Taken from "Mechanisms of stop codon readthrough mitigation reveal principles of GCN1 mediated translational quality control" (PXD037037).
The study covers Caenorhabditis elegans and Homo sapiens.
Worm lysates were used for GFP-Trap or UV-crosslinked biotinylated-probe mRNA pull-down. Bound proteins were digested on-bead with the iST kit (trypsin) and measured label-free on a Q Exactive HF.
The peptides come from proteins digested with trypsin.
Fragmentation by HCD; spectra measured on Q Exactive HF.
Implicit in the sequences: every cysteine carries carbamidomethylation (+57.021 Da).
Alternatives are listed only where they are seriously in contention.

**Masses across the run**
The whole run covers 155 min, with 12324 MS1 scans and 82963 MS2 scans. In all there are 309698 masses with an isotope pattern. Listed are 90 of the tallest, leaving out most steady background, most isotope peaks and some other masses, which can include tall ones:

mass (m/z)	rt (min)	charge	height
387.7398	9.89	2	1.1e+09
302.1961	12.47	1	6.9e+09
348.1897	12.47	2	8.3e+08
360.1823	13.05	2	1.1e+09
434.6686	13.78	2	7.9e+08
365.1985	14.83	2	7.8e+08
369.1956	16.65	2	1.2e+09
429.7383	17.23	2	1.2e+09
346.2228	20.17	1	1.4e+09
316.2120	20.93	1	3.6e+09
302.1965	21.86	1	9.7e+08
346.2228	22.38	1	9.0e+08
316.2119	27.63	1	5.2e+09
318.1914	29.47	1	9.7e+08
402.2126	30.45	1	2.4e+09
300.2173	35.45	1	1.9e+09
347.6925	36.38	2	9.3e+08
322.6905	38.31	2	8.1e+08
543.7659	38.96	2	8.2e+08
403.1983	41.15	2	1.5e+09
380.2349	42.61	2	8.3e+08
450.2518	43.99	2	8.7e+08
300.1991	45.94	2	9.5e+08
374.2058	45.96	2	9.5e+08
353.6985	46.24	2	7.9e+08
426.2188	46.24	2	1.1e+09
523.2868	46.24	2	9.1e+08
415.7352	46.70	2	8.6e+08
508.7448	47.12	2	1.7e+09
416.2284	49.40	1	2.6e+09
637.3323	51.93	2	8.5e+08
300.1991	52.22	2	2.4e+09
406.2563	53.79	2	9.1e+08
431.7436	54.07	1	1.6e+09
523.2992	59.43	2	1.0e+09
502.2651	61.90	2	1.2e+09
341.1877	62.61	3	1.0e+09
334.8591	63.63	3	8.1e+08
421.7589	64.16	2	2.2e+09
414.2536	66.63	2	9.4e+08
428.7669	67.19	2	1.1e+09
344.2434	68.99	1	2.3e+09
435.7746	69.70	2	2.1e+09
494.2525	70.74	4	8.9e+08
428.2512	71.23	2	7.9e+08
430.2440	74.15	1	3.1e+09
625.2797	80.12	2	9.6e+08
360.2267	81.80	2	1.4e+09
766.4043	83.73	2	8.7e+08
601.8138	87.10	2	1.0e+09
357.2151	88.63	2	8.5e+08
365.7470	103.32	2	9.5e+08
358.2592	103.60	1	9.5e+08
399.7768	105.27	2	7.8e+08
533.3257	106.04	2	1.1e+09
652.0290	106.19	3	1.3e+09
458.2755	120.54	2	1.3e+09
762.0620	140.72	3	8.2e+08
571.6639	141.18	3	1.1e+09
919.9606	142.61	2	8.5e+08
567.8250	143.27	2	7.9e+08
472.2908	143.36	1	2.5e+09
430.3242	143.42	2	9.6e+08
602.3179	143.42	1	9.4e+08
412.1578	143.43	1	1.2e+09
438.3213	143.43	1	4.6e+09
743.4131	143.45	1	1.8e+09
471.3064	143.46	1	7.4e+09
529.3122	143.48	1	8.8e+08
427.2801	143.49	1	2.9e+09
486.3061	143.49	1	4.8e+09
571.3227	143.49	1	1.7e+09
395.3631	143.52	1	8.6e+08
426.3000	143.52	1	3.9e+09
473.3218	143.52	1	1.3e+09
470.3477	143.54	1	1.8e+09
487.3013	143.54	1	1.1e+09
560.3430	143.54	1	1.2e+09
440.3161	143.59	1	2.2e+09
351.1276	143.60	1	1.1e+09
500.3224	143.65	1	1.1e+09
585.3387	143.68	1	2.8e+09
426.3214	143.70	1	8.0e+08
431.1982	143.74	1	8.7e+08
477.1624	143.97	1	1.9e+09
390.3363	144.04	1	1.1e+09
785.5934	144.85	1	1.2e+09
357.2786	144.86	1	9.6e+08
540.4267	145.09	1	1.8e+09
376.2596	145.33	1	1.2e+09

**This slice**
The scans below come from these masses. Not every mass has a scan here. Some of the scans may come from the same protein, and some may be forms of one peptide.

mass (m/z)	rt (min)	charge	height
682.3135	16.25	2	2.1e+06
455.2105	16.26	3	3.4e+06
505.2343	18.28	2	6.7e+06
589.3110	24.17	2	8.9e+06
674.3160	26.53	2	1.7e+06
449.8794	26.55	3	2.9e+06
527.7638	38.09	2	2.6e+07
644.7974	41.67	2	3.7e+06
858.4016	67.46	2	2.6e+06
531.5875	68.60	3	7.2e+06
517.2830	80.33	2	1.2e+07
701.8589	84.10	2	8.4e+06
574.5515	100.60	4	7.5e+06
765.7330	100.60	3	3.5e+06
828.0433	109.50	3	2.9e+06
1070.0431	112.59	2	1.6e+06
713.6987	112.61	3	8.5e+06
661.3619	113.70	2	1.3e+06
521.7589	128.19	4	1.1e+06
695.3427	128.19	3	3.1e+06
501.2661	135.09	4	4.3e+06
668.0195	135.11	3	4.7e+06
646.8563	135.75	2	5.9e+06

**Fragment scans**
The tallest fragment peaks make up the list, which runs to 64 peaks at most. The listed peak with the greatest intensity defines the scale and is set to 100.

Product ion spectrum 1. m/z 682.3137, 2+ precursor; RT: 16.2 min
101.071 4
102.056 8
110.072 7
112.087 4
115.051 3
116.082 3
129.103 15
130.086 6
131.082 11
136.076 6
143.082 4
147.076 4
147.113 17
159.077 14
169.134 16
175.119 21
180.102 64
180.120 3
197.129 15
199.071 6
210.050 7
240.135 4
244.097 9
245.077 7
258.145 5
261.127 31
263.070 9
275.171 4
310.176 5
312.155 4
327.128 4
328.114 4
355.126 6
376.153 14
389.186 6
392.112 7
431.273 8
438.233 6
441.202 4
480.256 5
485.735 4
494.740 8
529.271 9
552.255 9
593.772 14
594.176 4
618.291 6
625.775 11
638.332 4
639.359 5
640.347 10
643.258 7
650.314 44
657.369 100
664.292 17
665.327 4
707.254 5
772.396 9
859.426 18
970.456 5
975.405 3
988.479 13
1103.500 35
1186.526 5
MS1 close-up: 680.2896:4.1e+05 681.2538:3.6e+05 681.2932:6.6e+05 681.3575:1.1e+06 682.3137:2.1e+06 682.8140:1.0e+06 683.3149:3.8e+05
Fragment matches:
147.11,y1 +K
275.17,y2 +Q
431.27,y3 +R
657.37,y5 +PE
772.40,y6 +D
859.43,y7 +S
988.48,y8 +E
494.74,y8++
1103.50,y9 +D
552.26,y9++
625.78,y10++ +M[Oxidation]
261.13,b2 +LM[Oxidation]
376.15,b3 +D
707.25,b6 +ESD
129.10,y1-H2O
130.09,y1-NH3
258.15,y2-NH3
639.36,y5-H2O
640.35,y5-NH3
970.46,y8-H2O
485.74,y8-H2O++
593.77,y10-CH4SO++
197.13,b2-CH4SO
312.16,b3-CH4SO
441.20,b4-CH4SO
643.26,b6-CH4SO
650.31,parent-CH4SO++
245.08,internal DE
263.07,internal M[Oxidation]D
392.11,internal M[Oxidation]DE
101.07,Q immonium
102.06,E immonium
112.09,R-NH3 immonium
Proposed sequence: LM[Oxidation]DESDPERQK [high]

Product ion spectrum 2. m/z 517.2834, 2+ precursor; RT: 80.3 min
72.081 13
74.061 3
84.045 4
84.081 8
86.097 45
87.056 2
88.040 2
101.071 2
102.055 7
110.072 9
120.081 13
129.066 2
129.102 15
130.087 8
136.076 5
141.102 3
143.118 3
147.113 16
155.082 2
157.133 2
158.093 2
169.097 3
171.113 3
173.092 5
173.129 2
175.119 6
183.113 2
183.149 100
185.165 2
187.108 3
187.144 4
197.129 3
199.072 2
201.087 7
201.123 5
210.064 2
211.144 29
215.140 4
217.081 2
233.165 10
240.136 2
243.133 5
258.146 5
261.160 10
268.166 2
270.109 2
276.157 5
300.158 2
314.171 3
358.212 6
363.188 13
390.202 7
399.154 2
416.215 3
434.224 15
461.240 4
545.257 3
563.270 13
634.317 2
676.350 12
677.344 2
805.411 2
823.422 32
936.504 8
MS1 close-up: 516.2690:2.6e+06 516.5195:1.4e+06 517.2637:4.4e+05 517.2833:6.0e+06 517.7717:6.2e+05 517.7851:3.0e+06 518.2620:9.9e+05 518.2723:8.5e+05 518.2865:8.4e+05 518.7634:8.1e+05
Fragment matches:
147.11,y1 +K
276.16,y2 +E
363.19,y3 +S
434.22,y4 +A
563.27,y5 +E
676.35,y6 +L
823.42,y7 +F
936.50,y8 +I
211.14,b2 +PI
358.21,b3 +F
129.10,y1-H2O
130.09,y1-NH3
258.15,y2-H2O
416.22,y4-H2O
545.26,y5-H2O
805.41,y7-H2O
183.15,a2
173.09,internal EA-CO
199.07,internal SE-H2O
201.09,internal EA
215.14,internal LE-CO
217.08,internal SE
233.17,internal IF-CO
243.13,internal LE
261.16,internal IF
314.17,internal LEA
390.20,internal FLE
461.24,internal FLEA
84.05,E-H2O immonium
84.08,K-NH3 immonium
86.10,L/I immonium
102.06,E immonium
120.08,F immonium
Proposed sequence: PIFLEASEK [high]

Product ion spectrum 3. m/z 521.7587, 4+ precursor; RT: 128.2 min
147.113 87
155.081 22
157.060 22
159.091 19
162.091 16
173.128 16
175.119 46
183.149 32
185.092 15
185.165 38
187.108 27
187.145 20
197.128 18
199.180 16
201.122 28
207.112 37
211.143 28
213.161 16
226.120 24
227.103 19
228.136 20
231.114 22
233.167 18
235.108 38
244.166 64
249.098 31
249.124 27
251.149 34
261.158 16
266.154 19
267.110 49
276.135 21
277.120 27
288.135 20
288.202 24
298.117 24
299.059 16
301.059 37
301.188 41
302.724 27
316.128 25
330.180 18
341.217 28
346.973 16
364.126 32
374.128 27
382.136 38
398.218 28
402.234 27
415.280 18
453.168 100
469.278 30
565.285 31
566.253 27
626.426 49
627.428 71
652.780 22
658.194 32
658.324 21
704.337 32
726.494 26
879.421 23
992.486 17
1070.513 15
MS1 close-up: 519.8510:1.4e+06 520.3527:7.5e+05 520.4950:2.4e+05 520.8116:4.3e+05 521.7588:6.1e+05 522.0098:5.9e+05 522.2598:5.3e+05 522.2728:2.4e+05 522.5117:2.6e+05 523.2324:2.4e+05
Fragment matches:
147.11,y1 +K
244.17,y2 +P
301.19,y3 +G
402.23,y4 +T
879.42,y8
565.29,y10++ +HI
267.11,b2 +HE
382.14,b3 +D
453.17,b4 +A
566.25,b5 +I
704.34,b12++
266.15,y5-H2O++
330.18,y6-H2O++
249.10,b2-H2O
364.13,b3-H2O
398.22,internal FIH
Proposed sequence: HEDAIEFIHISDQFTGPK [high]

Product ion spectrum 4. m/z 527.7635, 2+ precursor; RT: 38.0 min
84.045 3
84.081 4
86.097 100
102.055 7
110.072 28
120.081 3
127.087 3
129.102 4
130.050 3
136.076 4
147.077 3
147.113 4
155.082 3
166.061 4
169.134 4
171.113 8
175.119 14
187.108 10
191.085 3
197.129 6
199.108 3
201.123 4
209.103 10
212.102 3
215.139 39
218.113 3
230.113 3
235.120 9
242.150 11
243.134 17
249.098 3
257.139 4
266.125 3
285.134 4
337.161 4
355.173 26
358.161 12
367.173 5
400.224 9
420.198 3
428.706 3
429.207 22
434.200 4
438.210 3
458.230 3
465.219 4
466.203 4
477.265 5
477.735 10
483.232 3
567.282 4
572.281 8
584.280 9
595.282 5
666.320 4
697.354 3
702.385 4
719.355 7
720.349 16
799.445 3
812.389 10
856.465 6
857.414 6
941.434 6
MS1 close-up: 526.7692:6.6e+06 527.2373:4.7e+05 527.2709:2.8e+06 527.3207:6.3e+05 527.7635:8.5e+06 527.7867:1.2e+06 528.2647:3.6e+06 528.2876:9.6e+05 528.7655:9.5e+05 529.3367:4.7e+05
Fragment matches:
147.08,y1 +Q
218.11,y2 +A
355.17,y3 +H
483.23,y4 +Q
584.28,y5 +T
812.39,y7 +DL
941.43,y8 +E
243.13,b2 +IE
358.16,b3 +D
130.05,y1-NH3
337.16,y3-H2O
465.22,y4-H2O
466.20,y4-NH3
215.14,a2
209.10,internal HA
212.10,internal TQ-H2O
230.11,internal TQ
266.13,internal QH
367.17,internal TQH
438.21,internal TQHA
84.05,E-H2O immonium
86.10,L/I immonium
102.06,E immonium
110.07,H immonium
Proposed sequence: IEDLTQHAQ [high]

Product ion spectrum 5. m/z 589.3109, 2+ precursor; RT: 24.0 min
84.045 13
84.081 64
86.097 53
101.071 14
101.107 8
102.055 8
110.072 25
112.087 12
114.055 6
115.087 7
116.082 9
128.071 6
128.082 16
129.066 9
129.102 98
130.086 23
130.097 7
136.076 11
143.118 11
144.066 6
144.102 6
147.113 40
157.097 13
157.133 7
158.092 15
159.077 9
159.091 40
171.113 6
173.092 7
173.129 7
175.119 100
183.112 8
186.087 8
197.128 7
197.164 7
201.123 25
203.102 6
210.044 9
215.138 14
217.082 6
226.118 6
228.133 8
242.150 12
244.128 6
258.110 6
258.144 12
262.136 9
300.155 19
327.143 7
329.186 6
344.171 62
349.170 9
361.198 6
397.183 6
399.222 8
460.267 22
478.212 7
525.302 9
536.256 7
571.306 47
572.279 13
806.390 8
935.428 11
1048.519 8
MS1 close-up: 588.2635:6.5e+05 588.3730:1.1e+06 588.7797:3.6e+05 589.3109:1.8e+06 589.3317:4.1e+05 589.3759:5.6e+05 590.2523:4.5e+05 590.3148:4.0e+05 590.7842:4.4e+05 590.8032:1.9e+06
Fragment matches:
147.11,y1 +K
262.14,y2 +D
349.17,y3 +S
478.21,y4 +E
806.39,y7 +SLQ
935.43,y8 +E
1048.52,y9 +L
129.10,y1-H2O
130.09,y1-NH3
244.13,y2-H2O
101.11,a1
84.05,E-H2O immonium
84.08,K-NH3 immonium
86.10,L/I immonium
101.07,Q immonium
102.06,E immonium
Proposed sequence: KLESLQESDK isolated at M+1 [fairly high]

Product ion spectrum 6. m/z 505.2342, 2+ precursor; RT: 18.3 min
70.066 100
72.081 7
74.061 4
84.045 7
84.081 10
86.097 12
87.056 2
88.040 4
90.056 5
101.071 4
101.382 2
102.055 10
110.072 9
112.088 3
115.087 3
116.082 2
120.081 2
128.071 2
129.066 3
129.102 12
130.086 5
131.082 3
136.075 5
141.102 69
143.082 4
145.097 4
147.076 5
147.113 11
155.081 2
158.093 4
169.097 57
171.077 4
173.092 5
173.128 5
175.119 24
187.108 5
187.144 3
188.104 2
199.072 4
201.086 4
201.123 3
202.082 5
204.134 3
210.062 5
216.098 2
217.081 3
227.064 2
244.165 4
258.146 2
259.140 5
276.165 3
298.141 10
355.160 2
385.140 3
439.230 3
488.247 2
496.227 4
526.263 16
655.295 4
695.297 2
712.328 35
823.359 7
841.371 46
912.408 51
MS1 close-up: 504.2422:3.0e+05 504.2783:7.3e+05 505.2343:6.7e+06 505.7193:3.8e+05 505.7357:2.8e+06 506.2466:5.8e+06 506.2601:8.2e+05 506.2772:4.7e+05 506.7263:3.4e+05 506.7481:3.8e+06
Fragment matches:
175.12,y1 +R
276.17,y2 +T
439.23,y3 +Y
526.26,y4 +S
712.33,y6 +GE
841.37,y7 +E
912.41,y8 +A
169.10,b2 +PA
298.14,b3 +E
355.16,b4 +G
158.09,y1-NH3
259.14,y2-NH3
695.30,y6-NH3
823.36,y7-H2O
141.10,a2
496.23,parent-H2O++
173.09,internal AE-CO
199.07,internal ES-H2O
201.09,internal AE
217.08,internal ES
70.07,P immonium
74.06,T immonium
84.05,E-H2O immonium
102.06,E immonium
112.09,R-NH3 immonium
136.08,Y immonium
Proposed sequence: PAEGESYTR [high]

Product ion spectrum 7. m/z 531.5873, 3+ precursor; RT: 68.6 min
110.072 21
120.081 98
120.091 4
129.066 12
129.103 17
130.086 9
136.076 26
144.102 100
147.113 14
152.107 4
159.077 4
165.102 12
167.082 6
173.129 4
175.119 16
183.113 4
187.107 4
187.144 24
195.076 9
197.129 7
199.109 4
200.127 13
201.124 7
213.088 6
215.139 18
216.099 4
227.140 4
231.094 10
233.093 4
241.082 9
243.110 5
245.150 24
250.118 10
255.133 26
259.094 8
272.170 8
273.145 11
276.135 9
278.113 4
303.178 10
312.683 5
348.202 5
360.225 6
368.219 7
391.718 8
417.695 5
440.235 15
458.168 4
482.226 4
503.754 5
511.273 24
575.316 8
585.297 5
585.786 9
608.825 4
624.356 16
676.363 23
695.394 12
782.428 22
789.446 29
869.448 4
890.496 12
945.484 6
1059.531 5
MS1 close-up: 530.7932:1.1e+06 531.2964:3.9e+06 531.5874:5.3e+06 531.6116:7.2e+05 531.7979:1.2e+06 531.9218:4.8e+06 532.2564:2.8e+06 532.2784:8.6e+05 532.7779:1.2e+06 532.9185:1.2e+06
Fragment matches:
175.12,y1 +R
303.18,y2 +Q
440.24,y3 +H
511.27,y4 +A
624.36,y5 +L
312.68,y5++
695.39,y6 +A
348.20,y6++
782.43,y7 +S
391.72,y7++
945.48,y8 +Y
1059.53,y9 +N
259.09,b2 +EE
585.30,y10-H2O++
585.79,y10-NH3++
241.08,b2-H2O
231.09,a2
110.07,H immonium
120.08,F immonium
136.08,Y immonium
Proposed sequence: EEFQNYSALAHQR [high]

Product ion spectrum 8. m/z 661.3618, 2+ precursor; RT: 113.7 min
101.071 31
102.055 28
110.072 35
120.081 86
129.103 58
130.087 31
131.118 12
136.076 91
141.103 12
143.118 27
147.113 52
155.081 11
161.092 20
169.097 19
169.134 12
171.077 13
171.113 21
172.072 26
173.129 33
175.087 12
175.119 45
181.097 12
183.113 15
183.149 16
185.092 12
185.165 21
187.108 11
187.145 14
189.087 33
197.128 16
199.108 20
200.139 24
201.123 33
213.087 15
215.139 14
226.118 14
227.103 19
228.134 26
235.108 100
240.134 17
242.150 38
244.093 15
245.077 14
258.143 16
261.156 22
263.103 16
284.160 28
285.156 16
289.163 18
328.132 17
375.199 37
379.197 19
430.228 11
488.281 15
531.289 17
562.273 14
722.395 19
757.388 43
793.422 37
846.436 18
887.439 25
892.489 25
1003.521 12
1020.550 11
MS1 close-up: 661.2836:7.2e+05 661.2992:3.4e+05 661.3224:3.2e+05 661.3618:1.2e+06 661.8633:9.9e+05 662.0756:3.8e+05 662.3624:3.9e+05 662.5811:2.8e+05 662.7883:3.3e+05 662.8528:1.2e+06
Fragment matches:
147.11,y1 +K
261.16,y2 +N
375.20,y3 +N
488.28,y4 +L
793.42,y7 +ASF
892.49,y8 +V
1020.55,y9 +Q
189.09,b2 +TS
430.23,b4 +IQ
129.10,y1-H2O
130.09,y1-NH3
1003.52,y9-NH3
171.08,b2-H2O
284.16,b3-H2O
161.09,a2
240.13,internal VAS-H2O
258.14,internal VAS
101.07,Q immonium
120.08,F immonium
Proposed sequence: TSIQVASFLNNK [high]

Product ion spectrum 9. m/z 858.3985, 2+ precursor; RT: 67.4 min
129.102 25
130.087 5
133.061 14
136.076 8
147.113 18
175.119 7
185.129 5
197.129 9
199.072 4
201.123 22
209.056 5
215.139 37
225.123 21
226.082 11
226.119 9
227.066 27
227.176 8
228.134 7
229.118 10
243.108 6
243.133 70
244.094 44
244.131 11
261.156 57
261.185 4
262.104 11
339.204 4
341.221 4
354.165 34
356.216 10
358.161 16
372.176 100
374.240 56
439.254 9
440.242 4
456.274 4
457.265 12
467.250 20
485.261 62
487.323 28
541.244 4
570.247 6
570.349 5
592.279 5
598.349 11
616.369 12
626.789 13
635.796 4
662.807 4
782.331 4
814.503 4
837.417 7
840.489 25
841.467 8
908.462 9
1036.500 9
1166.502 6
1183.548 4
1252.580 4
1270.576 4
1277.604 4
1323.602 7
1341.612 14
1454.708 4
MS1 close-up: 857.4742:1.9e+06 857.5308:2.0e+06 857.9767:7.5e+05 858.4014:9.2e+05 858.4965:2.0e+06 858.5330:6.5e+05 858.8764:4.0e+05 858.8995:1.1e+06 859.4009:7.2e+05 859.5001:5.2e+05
Fragment matches:
133.06,y1 +N
262.10,y2 +E
243.13,b2 +IE
358.16,b3 +D
837.42,b7
908.46,b8 +A
1036.50,b9 +Q
1183.55,b10 +M[Oxidation]
592.28,b10++
1270.58,b11 +S
635.80,b11++
1341.61,b12 +A
1454.71,b13 +I
244.09,y2-H2O
225.12,b2-H2O
1166.50,b10-NH3
1252.58,b11-H2O
626.79,b11-H2O++
1323.60,b12-H2O
662.81,b12-NH3++
215.14,a2
Proposed sequence: IEDLTQHAQM[Oxidation]SAIEN [high]

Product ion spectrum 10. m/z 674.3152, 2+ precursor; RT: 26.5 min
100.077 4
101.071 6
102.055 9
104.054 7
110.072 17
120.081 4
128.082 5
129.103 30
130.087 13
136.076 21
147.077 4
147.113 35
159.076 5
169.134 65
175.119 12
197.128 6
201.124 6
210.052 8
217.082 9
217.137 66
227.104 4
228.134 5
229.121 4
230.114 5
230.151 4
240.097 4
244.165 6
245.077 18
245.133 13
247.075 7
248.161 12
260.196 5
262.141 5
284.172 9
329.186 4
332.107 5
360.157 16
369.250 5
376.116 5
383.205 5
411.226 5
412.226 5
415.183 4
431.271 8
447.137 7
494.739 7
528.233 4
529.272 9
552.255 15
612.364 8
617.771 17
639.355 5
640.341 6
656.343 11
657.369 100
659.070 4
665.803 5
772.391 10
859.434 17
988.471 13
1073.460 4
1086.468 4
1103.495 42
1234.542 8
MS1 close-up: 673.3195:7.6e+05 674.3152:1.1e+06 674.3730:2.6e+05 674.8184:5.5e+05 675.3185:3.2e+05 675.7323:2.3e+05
Against scan 1, this peptide measures about 16.00 Da lighter. The peaks in common include that scan's y3, y5, y6, y7, y8, y8++, y9 and y9++. Moved by the same mass, divided by the ion's charge: scan 1's b2 to 245.13, b3 to 360.16, y10++ to 617.77.
Fragment matches:
147.11,y1 +K
431.27,y3 +RQ
657.37,y5 +PE
329.19,y5++
772.39,y6 +D
859.43,y7 +S
988.47,y8 +E
494.74,y8++
1103.50,y9 +D
552.26,y9++
1234.54,y10 +M
617.77,y10++
245.13,b2 +LM
360.16,b3 +D
1073.46,b9
129.10,y1-H2O
130.09,y1-NH3
639.36,y5-H2O
640.34,y5-NH3
1086.47,y9-NH3
528.23,b9-H2O++
217.14,a2
665.80,parent-NH3++
217.08,internal ES
227.10,internal PE
245.08,internal DE
247.08,internal MD
332.11,internal DES
376.12,internal MDE
383.21,internal PER
447.14,internal DESD
101.07,Q immonium
102.06,E immonium
104.05,M immonium
Proposed sequence: LMDESDPERQK [high]

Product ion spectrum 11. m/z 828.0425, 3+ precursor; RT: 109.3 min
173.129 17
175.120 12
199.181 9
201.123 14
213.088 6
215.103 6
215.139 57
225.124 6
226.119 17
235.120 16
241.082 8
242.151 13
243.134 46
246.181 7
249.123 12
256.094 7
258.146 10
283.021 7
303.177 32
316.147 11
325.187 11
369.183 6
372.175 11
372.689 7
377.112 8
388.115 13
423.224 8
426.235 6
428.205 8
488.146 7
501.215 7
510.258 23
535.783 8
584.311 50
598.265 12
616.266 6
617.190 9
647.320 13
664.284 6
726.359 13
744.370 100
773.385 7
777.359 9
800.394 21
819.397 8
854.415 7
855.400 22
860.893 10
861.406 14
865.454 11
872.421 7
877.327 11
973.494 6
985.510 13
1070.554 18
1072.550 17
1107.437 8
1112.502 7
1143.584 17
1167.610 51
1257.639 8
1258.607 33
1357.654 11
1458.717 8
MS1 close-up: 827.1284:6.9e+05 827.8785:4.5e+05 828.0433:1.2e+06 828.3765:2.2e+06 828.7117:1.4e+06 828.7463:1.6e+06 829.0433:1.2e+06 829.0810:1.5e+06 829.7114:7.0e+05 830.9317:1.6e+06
Fragment matches:
423.22,y3 +FEK
510.26,y4 +S
647.32,y5 +H
744.37,y6 +P
372.69,y6++
872.42,y7 +Q
985.51,y8 +L
1072.55,y9 +S
1143.58,y10 +A
1258.61,y11 +D
1357.65,y12 +V
1458.72,y13 +T
243.13,b2 +LE
372.18,b3 +E
501.22,b4 +E
877.33,b7 +M[Oxidation]ND
258.15,y2-H2O
726.36,y6-H2O
854.42,y7-H2O
855.40,y7-NH3
428.21,y7-NH3++
225.12,b2-H2O
1107.44,b9-H2O
215.14,a2
173.13,internal TV-CO
201.12,internal TV
215.10,internal VD
226.12,internal QP
235.12,internal PH
242.15,internal LQ
249.12,internal FT
377.11,internal M[Oxidation]ND
426.24,internal SLQP
598.27,internal PHSFE
Proposed sequence: LEEEM[Oxidation]NDFTVDASLQPHSFEK [high]

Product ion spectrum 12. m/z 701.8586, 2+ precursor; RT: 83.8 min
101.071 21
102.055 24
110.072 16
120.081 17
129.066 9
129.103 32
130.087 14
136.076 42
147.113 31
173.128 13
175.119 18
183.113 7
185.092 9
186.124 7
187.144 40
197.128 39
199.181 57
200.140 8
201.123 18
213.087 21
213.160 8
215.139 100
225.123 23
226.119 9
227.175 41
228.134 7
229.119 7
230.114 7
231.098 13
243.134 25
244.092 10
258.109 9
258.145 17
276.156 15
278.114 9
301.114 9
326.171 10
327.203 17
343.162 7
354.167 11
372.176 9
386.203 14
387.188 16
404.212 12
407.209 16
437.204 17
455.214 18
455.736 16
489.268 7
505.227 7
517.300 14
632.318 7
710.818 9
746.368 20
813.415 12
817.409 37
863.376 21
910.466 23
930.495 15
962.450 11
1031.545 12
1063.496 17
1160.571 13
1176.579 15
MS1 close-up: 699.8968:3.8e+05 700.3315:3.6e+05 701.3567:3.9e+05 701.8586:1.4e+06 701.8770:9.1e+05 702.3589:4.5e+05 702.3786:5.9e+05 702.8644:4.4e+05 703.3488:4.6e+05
Fragment matches:
147.11,y1 +K
276.16,y2 +E
404.21,y3 +Q
517.30,y4 +I
632.32,y5 +D
746.37,y6 +N
817.41,y7 +A
930.50,y8 +L
1031.55,y9 +T
1160.57,y10 +E
243.13,b2 +EI
372.18,b3 +E
129.10,y1-H2O
130.09,y1-NH3
258.15,y2-H2O
386.20,y3-H2O
387.19,y3-NH3
225.12,b2-H2O
354.17,b3-H2O
455.21,b4-H2O
102.06,a1
215.14,a2
301.11,internal AND
343.16,internal NDI
101.07,Q immonium
Proposed sequence: EIETLANDIQEK [high]

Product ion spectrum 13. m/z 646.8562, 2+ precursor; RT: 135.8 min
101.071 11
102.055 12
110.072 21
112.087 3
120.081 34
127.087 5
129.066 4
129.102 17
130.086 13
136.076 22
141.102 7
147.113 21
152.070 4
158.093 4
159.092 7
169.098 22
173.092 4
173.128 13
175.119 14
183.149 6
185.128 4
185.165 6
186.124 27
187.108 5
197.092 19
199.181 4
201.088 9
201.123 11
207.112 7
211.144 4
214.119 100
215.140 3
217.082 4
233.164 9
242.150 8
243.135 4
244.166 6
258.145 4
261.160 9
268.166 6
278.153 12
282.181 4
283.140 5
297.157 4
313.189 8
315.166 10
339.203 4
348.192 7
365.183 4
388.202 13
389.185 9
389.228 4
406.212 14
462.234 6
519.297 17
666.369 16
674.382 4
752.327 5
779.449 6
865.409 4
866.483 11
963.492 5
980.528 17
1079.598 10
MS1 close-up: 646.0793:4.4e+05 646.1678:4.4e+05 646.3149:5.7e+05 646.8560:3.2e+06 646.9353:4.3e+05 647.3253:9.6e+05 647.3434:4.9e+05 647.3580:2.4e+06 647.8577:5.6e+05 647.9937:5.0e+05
Fragment matches:
147.11,y1 +K
278.15,y2 +M
406.21,y3 +Q
519.30,y4 +L
666.37,y5 +F
779.45,y6 +L
866.48,y7 +S
980.53,y8 +N
1079.60,y9 +V
214.12,b2 +VN
313.19,b3 +V
129.10,y1-H2O
130.09,y1-NH3
388.20,y3-H2O
389.19,y3-NH3
963.49,y8-NH3
197.09,b2-NH3
186.12,a2
173.13,internal SL-CO
201.12,internal SL
233.16,internal LF-CO
242.15,internal LQ
261.16,internal LF
297.16,internal NSL-H2O
315.17,internal NSL
348.19,internal SLF
462.23,internal NSLF
101.07,Q immonium
120.08,F immonium
Proposed sequence: VNVNSLFLQMK [high]

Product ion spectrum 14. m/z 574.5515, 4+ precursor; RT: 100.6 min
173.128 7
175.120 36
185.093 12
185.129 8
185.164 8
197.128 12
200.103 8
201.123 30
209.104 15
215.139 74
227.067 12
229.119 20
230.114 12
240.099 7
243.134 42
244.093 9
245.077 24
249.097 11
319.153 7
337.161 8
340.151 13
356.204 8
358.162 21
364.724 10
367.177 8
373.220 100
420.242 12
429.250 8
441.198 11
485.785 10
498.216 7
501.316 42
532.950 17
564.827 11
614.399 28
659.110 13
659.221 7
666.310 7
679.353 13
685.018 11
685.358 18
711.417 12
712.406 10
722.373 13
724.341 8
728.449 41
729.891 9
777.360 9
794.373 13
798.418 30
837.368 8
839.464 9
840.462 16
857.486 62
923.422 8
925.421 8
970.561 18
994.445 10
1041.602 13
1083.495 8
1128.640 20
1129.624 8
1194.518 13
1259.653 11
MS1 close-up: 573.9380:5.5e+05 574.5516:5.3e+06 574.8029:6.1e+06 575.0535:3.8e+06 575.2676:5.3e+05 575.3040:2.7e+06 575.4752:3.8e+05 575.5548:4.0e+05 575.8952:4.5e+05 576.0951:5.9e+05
Fragment matches:
175.12,y1 +R
373.22,y3 +PT
501.32,y4 +K
614.40,y5 +L
728.45,y6 +N
364.72,y6++
857.49,y7 +E
429.25,y7++
970.56,y8 +I
485.79,y8++
1041.60,y9 +A
1128.64,y10 +S
564.83,y10++
1259.65,y11 +M
729.89,y13++ +AQ
798.42,y14++ +H
685.02,y18+++
243.13,b2 +IE
358.16,b3 +D
711.42,y6-NH3
356.20,y6-NH3++
839.46,y7-H2O
840.46,y7-NH3
420.24,y7-H2O++
685.36,y12-H2O++
340.15,b3-H2O
215.14,a2
185.13,internal AI
200.10,internal AQ
201.12,internal DL-CO
209.10,internal HA
227.07,internal ED-H2O
229.12,internal DL
230.11,internal TQ
244.09,internal EN
245.08,internal ED
337.16,internal QHA
Proposed sequence: IEDLTQHAQMSAIENLKPTR [high]

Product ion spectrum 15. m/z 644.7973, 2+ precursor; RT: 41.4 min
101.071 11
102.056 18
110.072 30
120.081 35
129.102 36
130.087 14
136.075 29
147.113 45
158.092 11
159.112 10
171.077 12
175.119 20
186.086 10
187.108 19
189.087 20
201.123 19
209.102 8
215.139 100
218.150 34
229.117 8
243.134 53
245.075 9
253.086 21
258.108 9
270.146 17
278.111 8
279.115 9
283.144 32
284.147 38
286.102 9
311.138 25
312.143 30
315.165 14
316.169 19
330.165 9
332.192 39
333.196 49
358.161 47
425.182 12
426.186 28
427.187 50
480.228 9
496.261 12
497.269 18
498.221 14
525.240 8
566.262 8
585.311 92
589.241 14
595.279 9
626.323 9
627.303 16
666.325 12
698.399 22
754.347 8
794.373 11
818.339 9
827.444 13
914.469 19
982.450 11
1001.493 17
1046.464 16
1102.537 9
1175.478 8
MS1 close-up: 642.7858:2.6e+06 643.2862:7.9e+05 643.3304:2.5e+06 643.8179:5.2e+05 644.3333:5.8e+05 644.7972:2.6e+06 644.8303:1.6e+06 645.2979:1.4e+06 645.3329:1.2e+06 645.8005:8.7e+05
Compared with scan 4, this peptide measures about 234.07 Da heavier. Shared peaks include scan 4's b2 and b3. Shifted by that mass: scan 4's y3 to 589.24 (y5 here), y5 to 818.34 (y7 here), y7 to 1046.46 (y9 here).
Fragment matches:
253.09,y2 +M[Oxidation]S
589.24,y5 +HAQ
818.34,y7 +TQ
1046.46,y9 +DL
243.13,b2 +IE
358.16,b3 +D
189.09,y2-CH4SO
525.24,y5-CH4SO
754.35,y7-CH4SO
215.14,a2
330.17,a3
101.07,Q immonium
102.06,E immonium
110.07,H immonium
Proposed sequence: IEDLTQHAQM[Oxidation]S [medium]

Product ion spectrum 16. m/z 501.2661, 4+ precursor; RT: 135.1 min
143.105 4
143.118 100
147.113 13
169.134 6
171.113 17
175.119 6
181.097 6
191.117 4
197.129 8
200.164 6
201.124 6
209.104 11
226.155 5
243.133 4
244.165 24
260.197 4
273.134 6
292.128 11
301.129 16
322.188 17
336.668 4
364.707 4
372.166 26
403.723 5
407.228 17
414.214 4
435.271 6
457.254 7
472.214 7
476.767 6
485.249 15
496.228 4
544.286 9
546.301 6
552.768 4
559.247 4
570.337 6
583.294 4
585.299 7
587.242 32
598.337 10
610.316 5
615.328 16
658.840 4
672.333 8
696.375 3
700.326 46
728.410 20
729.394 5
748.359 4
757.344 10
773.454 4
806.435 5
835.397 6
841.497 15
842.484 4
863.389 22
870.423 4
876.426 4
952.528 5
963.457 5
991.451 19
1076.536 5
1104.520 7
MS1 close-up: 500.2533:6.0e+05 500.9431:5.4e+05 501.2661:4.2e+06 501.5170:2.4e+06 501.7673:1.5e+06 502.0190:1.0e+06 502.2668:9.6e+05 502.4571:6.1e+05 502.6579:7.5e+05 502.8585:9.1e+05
Fragment matches:
147.11,y1 +K
244.17,y2 +P
407.23,y3 +Y
544.29,y4 +H
615.33,y5 +A
728.41,y6 +L
364.71,y6++
841.50,y7 +L
171.11,b2 +GL
757.34,b7
870.42,b8 +I
226.16,y2-H2O
952.53,y8-NH3
476.77,y8-NH3++
143.12,a2
322.19,internal LAH
372.17,internal AHY
435.27,internal LLAH
472.21,internal ERGE
485.25,internal LAHY
Proposed sequence: GLDERGEIYQLLAHYPK [high]

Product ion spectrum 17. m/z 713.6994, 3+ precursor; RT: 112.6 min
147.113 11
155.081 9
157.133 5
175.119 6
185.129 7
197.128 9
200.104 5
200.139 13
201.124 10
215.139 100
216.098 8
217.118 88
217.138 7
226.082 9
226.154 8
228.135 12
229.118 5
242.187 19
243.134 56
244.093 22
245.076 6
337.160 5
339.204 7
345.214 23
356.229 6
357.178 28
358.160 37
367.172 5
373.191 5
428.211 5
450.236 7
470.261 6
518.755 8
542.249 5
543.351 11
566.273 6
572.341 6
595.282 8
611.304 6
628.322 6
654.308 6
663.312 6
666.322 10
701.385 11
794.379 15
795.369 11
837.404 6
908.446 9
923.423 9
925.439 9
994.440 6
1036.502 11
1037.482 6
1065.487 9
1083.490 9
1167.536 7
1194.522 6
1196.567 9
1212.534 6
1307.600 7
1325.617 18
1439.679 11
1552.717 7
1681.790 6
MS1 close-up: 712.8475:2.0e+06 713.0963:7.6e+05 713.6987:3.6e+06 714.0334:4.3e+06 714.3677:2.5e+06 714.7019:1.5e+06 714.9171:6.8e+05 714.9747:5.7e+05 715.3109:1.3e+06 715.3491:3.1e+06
Compared with scan 14, the neutral mass is about 156.10 Da lighter. The peaks in common include that scan's b2 and b3. Shifted by that mass: that scan's y3 to 217.12 (y2 here), y4 to 345.21 (y3 here), y6 to 572.34 (y5 here), y7 to 701.39 (y6 here).
Fragment matches:
217.12,y2 +PT
345.21,y3 +K
572.34,y5 +NL
701.39,y6 +E
243.13,b2 +IE
358.16,b3 +D
837.40,b7
908.45,b8 +A
1036.50,b9 +Q
518.76,b9++
1167.54,b10 +M
1325.62,b12 +SA
663.31,b12++
1681.79,b15 +IEN
1307.60,b12-H2O
654.31,b12-H2O++
215.14,a2
157.13,internal AI-CO
185.13,internal AI
200.10,internal AQ
200.14,internal NL-CO
201.12,internal DL-CO
216.10,internal EN-CO
226.08,internal EN-H2O
226.15,internal KP
228.14,internal NL
229.12,internal DL
242.19,internal LK
244.09,internal EN
245.08,internal ED
337.16,internal QHA
356.23,internal NLK
357.18,internal IEN
367.17,internal TQH
428.21,internal AIEN
470.26,internal IENL
Proposed sequence: IEDLTQHAQMSAIENLKPT [high]

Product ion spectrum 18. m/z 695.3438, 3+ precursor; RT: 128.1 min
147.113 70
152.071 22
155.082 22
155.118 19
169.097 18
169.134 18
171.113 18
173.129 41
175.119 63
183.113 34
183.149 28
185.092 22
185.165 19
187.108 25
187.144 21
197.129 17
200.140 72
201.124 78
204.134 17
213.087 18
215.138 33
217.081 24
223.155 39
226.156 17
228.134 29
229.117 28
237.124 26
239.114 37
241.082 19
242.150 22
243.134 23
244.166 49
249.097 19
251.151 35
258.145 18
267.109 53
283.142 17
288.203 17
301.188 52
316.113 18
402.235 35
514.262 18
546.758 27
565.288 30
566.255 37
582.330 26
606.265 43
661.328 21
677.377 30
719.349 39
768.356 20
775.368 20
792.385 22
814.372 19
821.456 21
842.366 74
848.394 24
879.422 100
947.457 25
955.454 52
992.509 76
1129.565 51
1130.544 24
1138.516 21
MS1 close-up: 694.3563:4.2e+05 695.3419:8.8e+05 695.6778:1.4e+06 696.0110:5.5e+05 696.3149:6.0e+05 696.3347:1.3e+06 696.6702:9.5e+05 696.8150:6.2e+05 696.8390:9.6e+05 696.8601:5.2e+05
Same neutral mass as scan 3, at another charge and at about the same time. Shared peaks include scan 3's b2, b5, y1, y2, y3, y4, y8 and y10++.
Fragment matches:
147.11,y1 +K
244.17,y2 +P
301.19,y3 +G
402.24,y4 +T
792.39,y7 +DQF
879.42,y8 +S
992.51,y9 +I
1129.57,y10 +H
565.29,y10++
267.11,b2 +HE
566.26,b5 +DAI
842.37,b7 +EF
955.45,b8 +I
546.76,b9++ +H
768.36,b13++
226.16,y2-H2O
775.37,y7-NH3
249.10,b2-H2O
239.11,a2
814.37,a7
316.11,internal EDA
Proposed sequence: HEDAIEFIHISDQFTGPK [high]

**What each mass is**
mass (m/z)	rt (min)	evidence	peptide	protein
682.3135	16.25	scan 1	LM[Oxidation]DESDPERQK	ccdc-47
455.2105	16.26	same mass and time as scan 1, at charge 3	LM[Oxidation]DESDPERQK	ccdc-47
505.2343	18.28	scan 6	PAEGESYTR	ccdc-47
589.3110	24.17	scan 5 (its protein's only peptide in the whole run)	KLESLQESDK isolated at M+1	ddl-2 (rests on one peptide)
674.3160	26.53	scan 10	LMDESDPERQK	ccdc-47
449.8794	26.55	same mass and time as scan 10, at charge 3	LMDESDPERQK	ccdc-47
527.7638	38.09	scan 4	IEDLTQHAQ	icd-2
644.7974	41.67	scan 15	IEDLTQHAQM[Oxidation]S (uncertain)	icd-2, if the peptide is right
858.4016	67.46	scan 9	IEDLTQHAQM[Oxidation]SAIEN	icd-2
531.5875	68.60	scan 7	EEFQNYSALAHQR	Transcription initiation factor TFIID subunit 5 (A0A5E4LZ74)
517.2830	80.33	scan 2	PIFLEASEK	erp-44.1
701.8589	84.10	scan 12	EIETLANDIQEK	Transcription initiation factor TFIID subunit 5 (A0A5E4LZ74)
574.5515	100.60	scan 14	IEDLTQHAQMSAIENLKPTR	icd-2
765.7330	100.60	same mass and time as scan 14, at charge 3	IEDLTQHAQMSAIENLKPTR	icd-2
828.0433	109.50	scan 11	LEEEM[Oxidation]NDFTVDASLQPHSFEK	Transcription initiation factor TFIID subunit 5 (A0A5E4LZ74)
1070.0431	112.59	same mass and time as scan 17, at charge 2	IEDLTQHAQMSAIENLKPT	icd-2
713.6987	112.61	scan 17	IEDLTQHAQMSAIENLKPT	icd-2
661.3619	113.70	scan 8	TSIQVASFLNNK	Transcription initiation factor TFIID subunit 5 (A0A5E4LZ74)
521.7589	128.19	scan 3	HEDAIEFIHISDQFTGPK	ccdc-47
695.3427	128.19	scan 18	HEDAIEFIHISDQFTGPK	ccdc-47
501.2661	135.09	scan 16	GLDERGEIYQLLAHYPK	Transcription initiation factor TFIID subunit 5 (A0A5E4LZ74)
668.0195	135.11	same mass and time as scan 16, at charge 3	GLDERGEIYQLLAHYPK	Transcription initiation factor TFIID subunit 5 (A0A5E4LZ74)
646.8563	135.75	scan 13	VNVNSLFLQMK	ccdc-47

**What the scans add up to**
- Scans 1, 3, 6, 10, 13 and 18: 4 peptides of PAT complex subunit CCDC47 (ccdc-47, Q23382). These scans cover residues 181-191, 293-319 and 408-418 of its 442 residues.
- Scans 4, 9, 14 and 17: 4 peptides of Nascent polypeptide-associated complex subunit alpha (icd-2, Q86S66). These scans cover residues 114-133 of its 195 residues. Scan 15 may belong here too.
- Scans 7, 8, 11, 12 and 16: 5 peptides of Transcription initiation factor TFIID subunit 5 (CELE_K09E9.3, A0A5E4LZ74). These scans cover residues 118-147, 179-190, 225-245 and 318-329 of its 450 residues.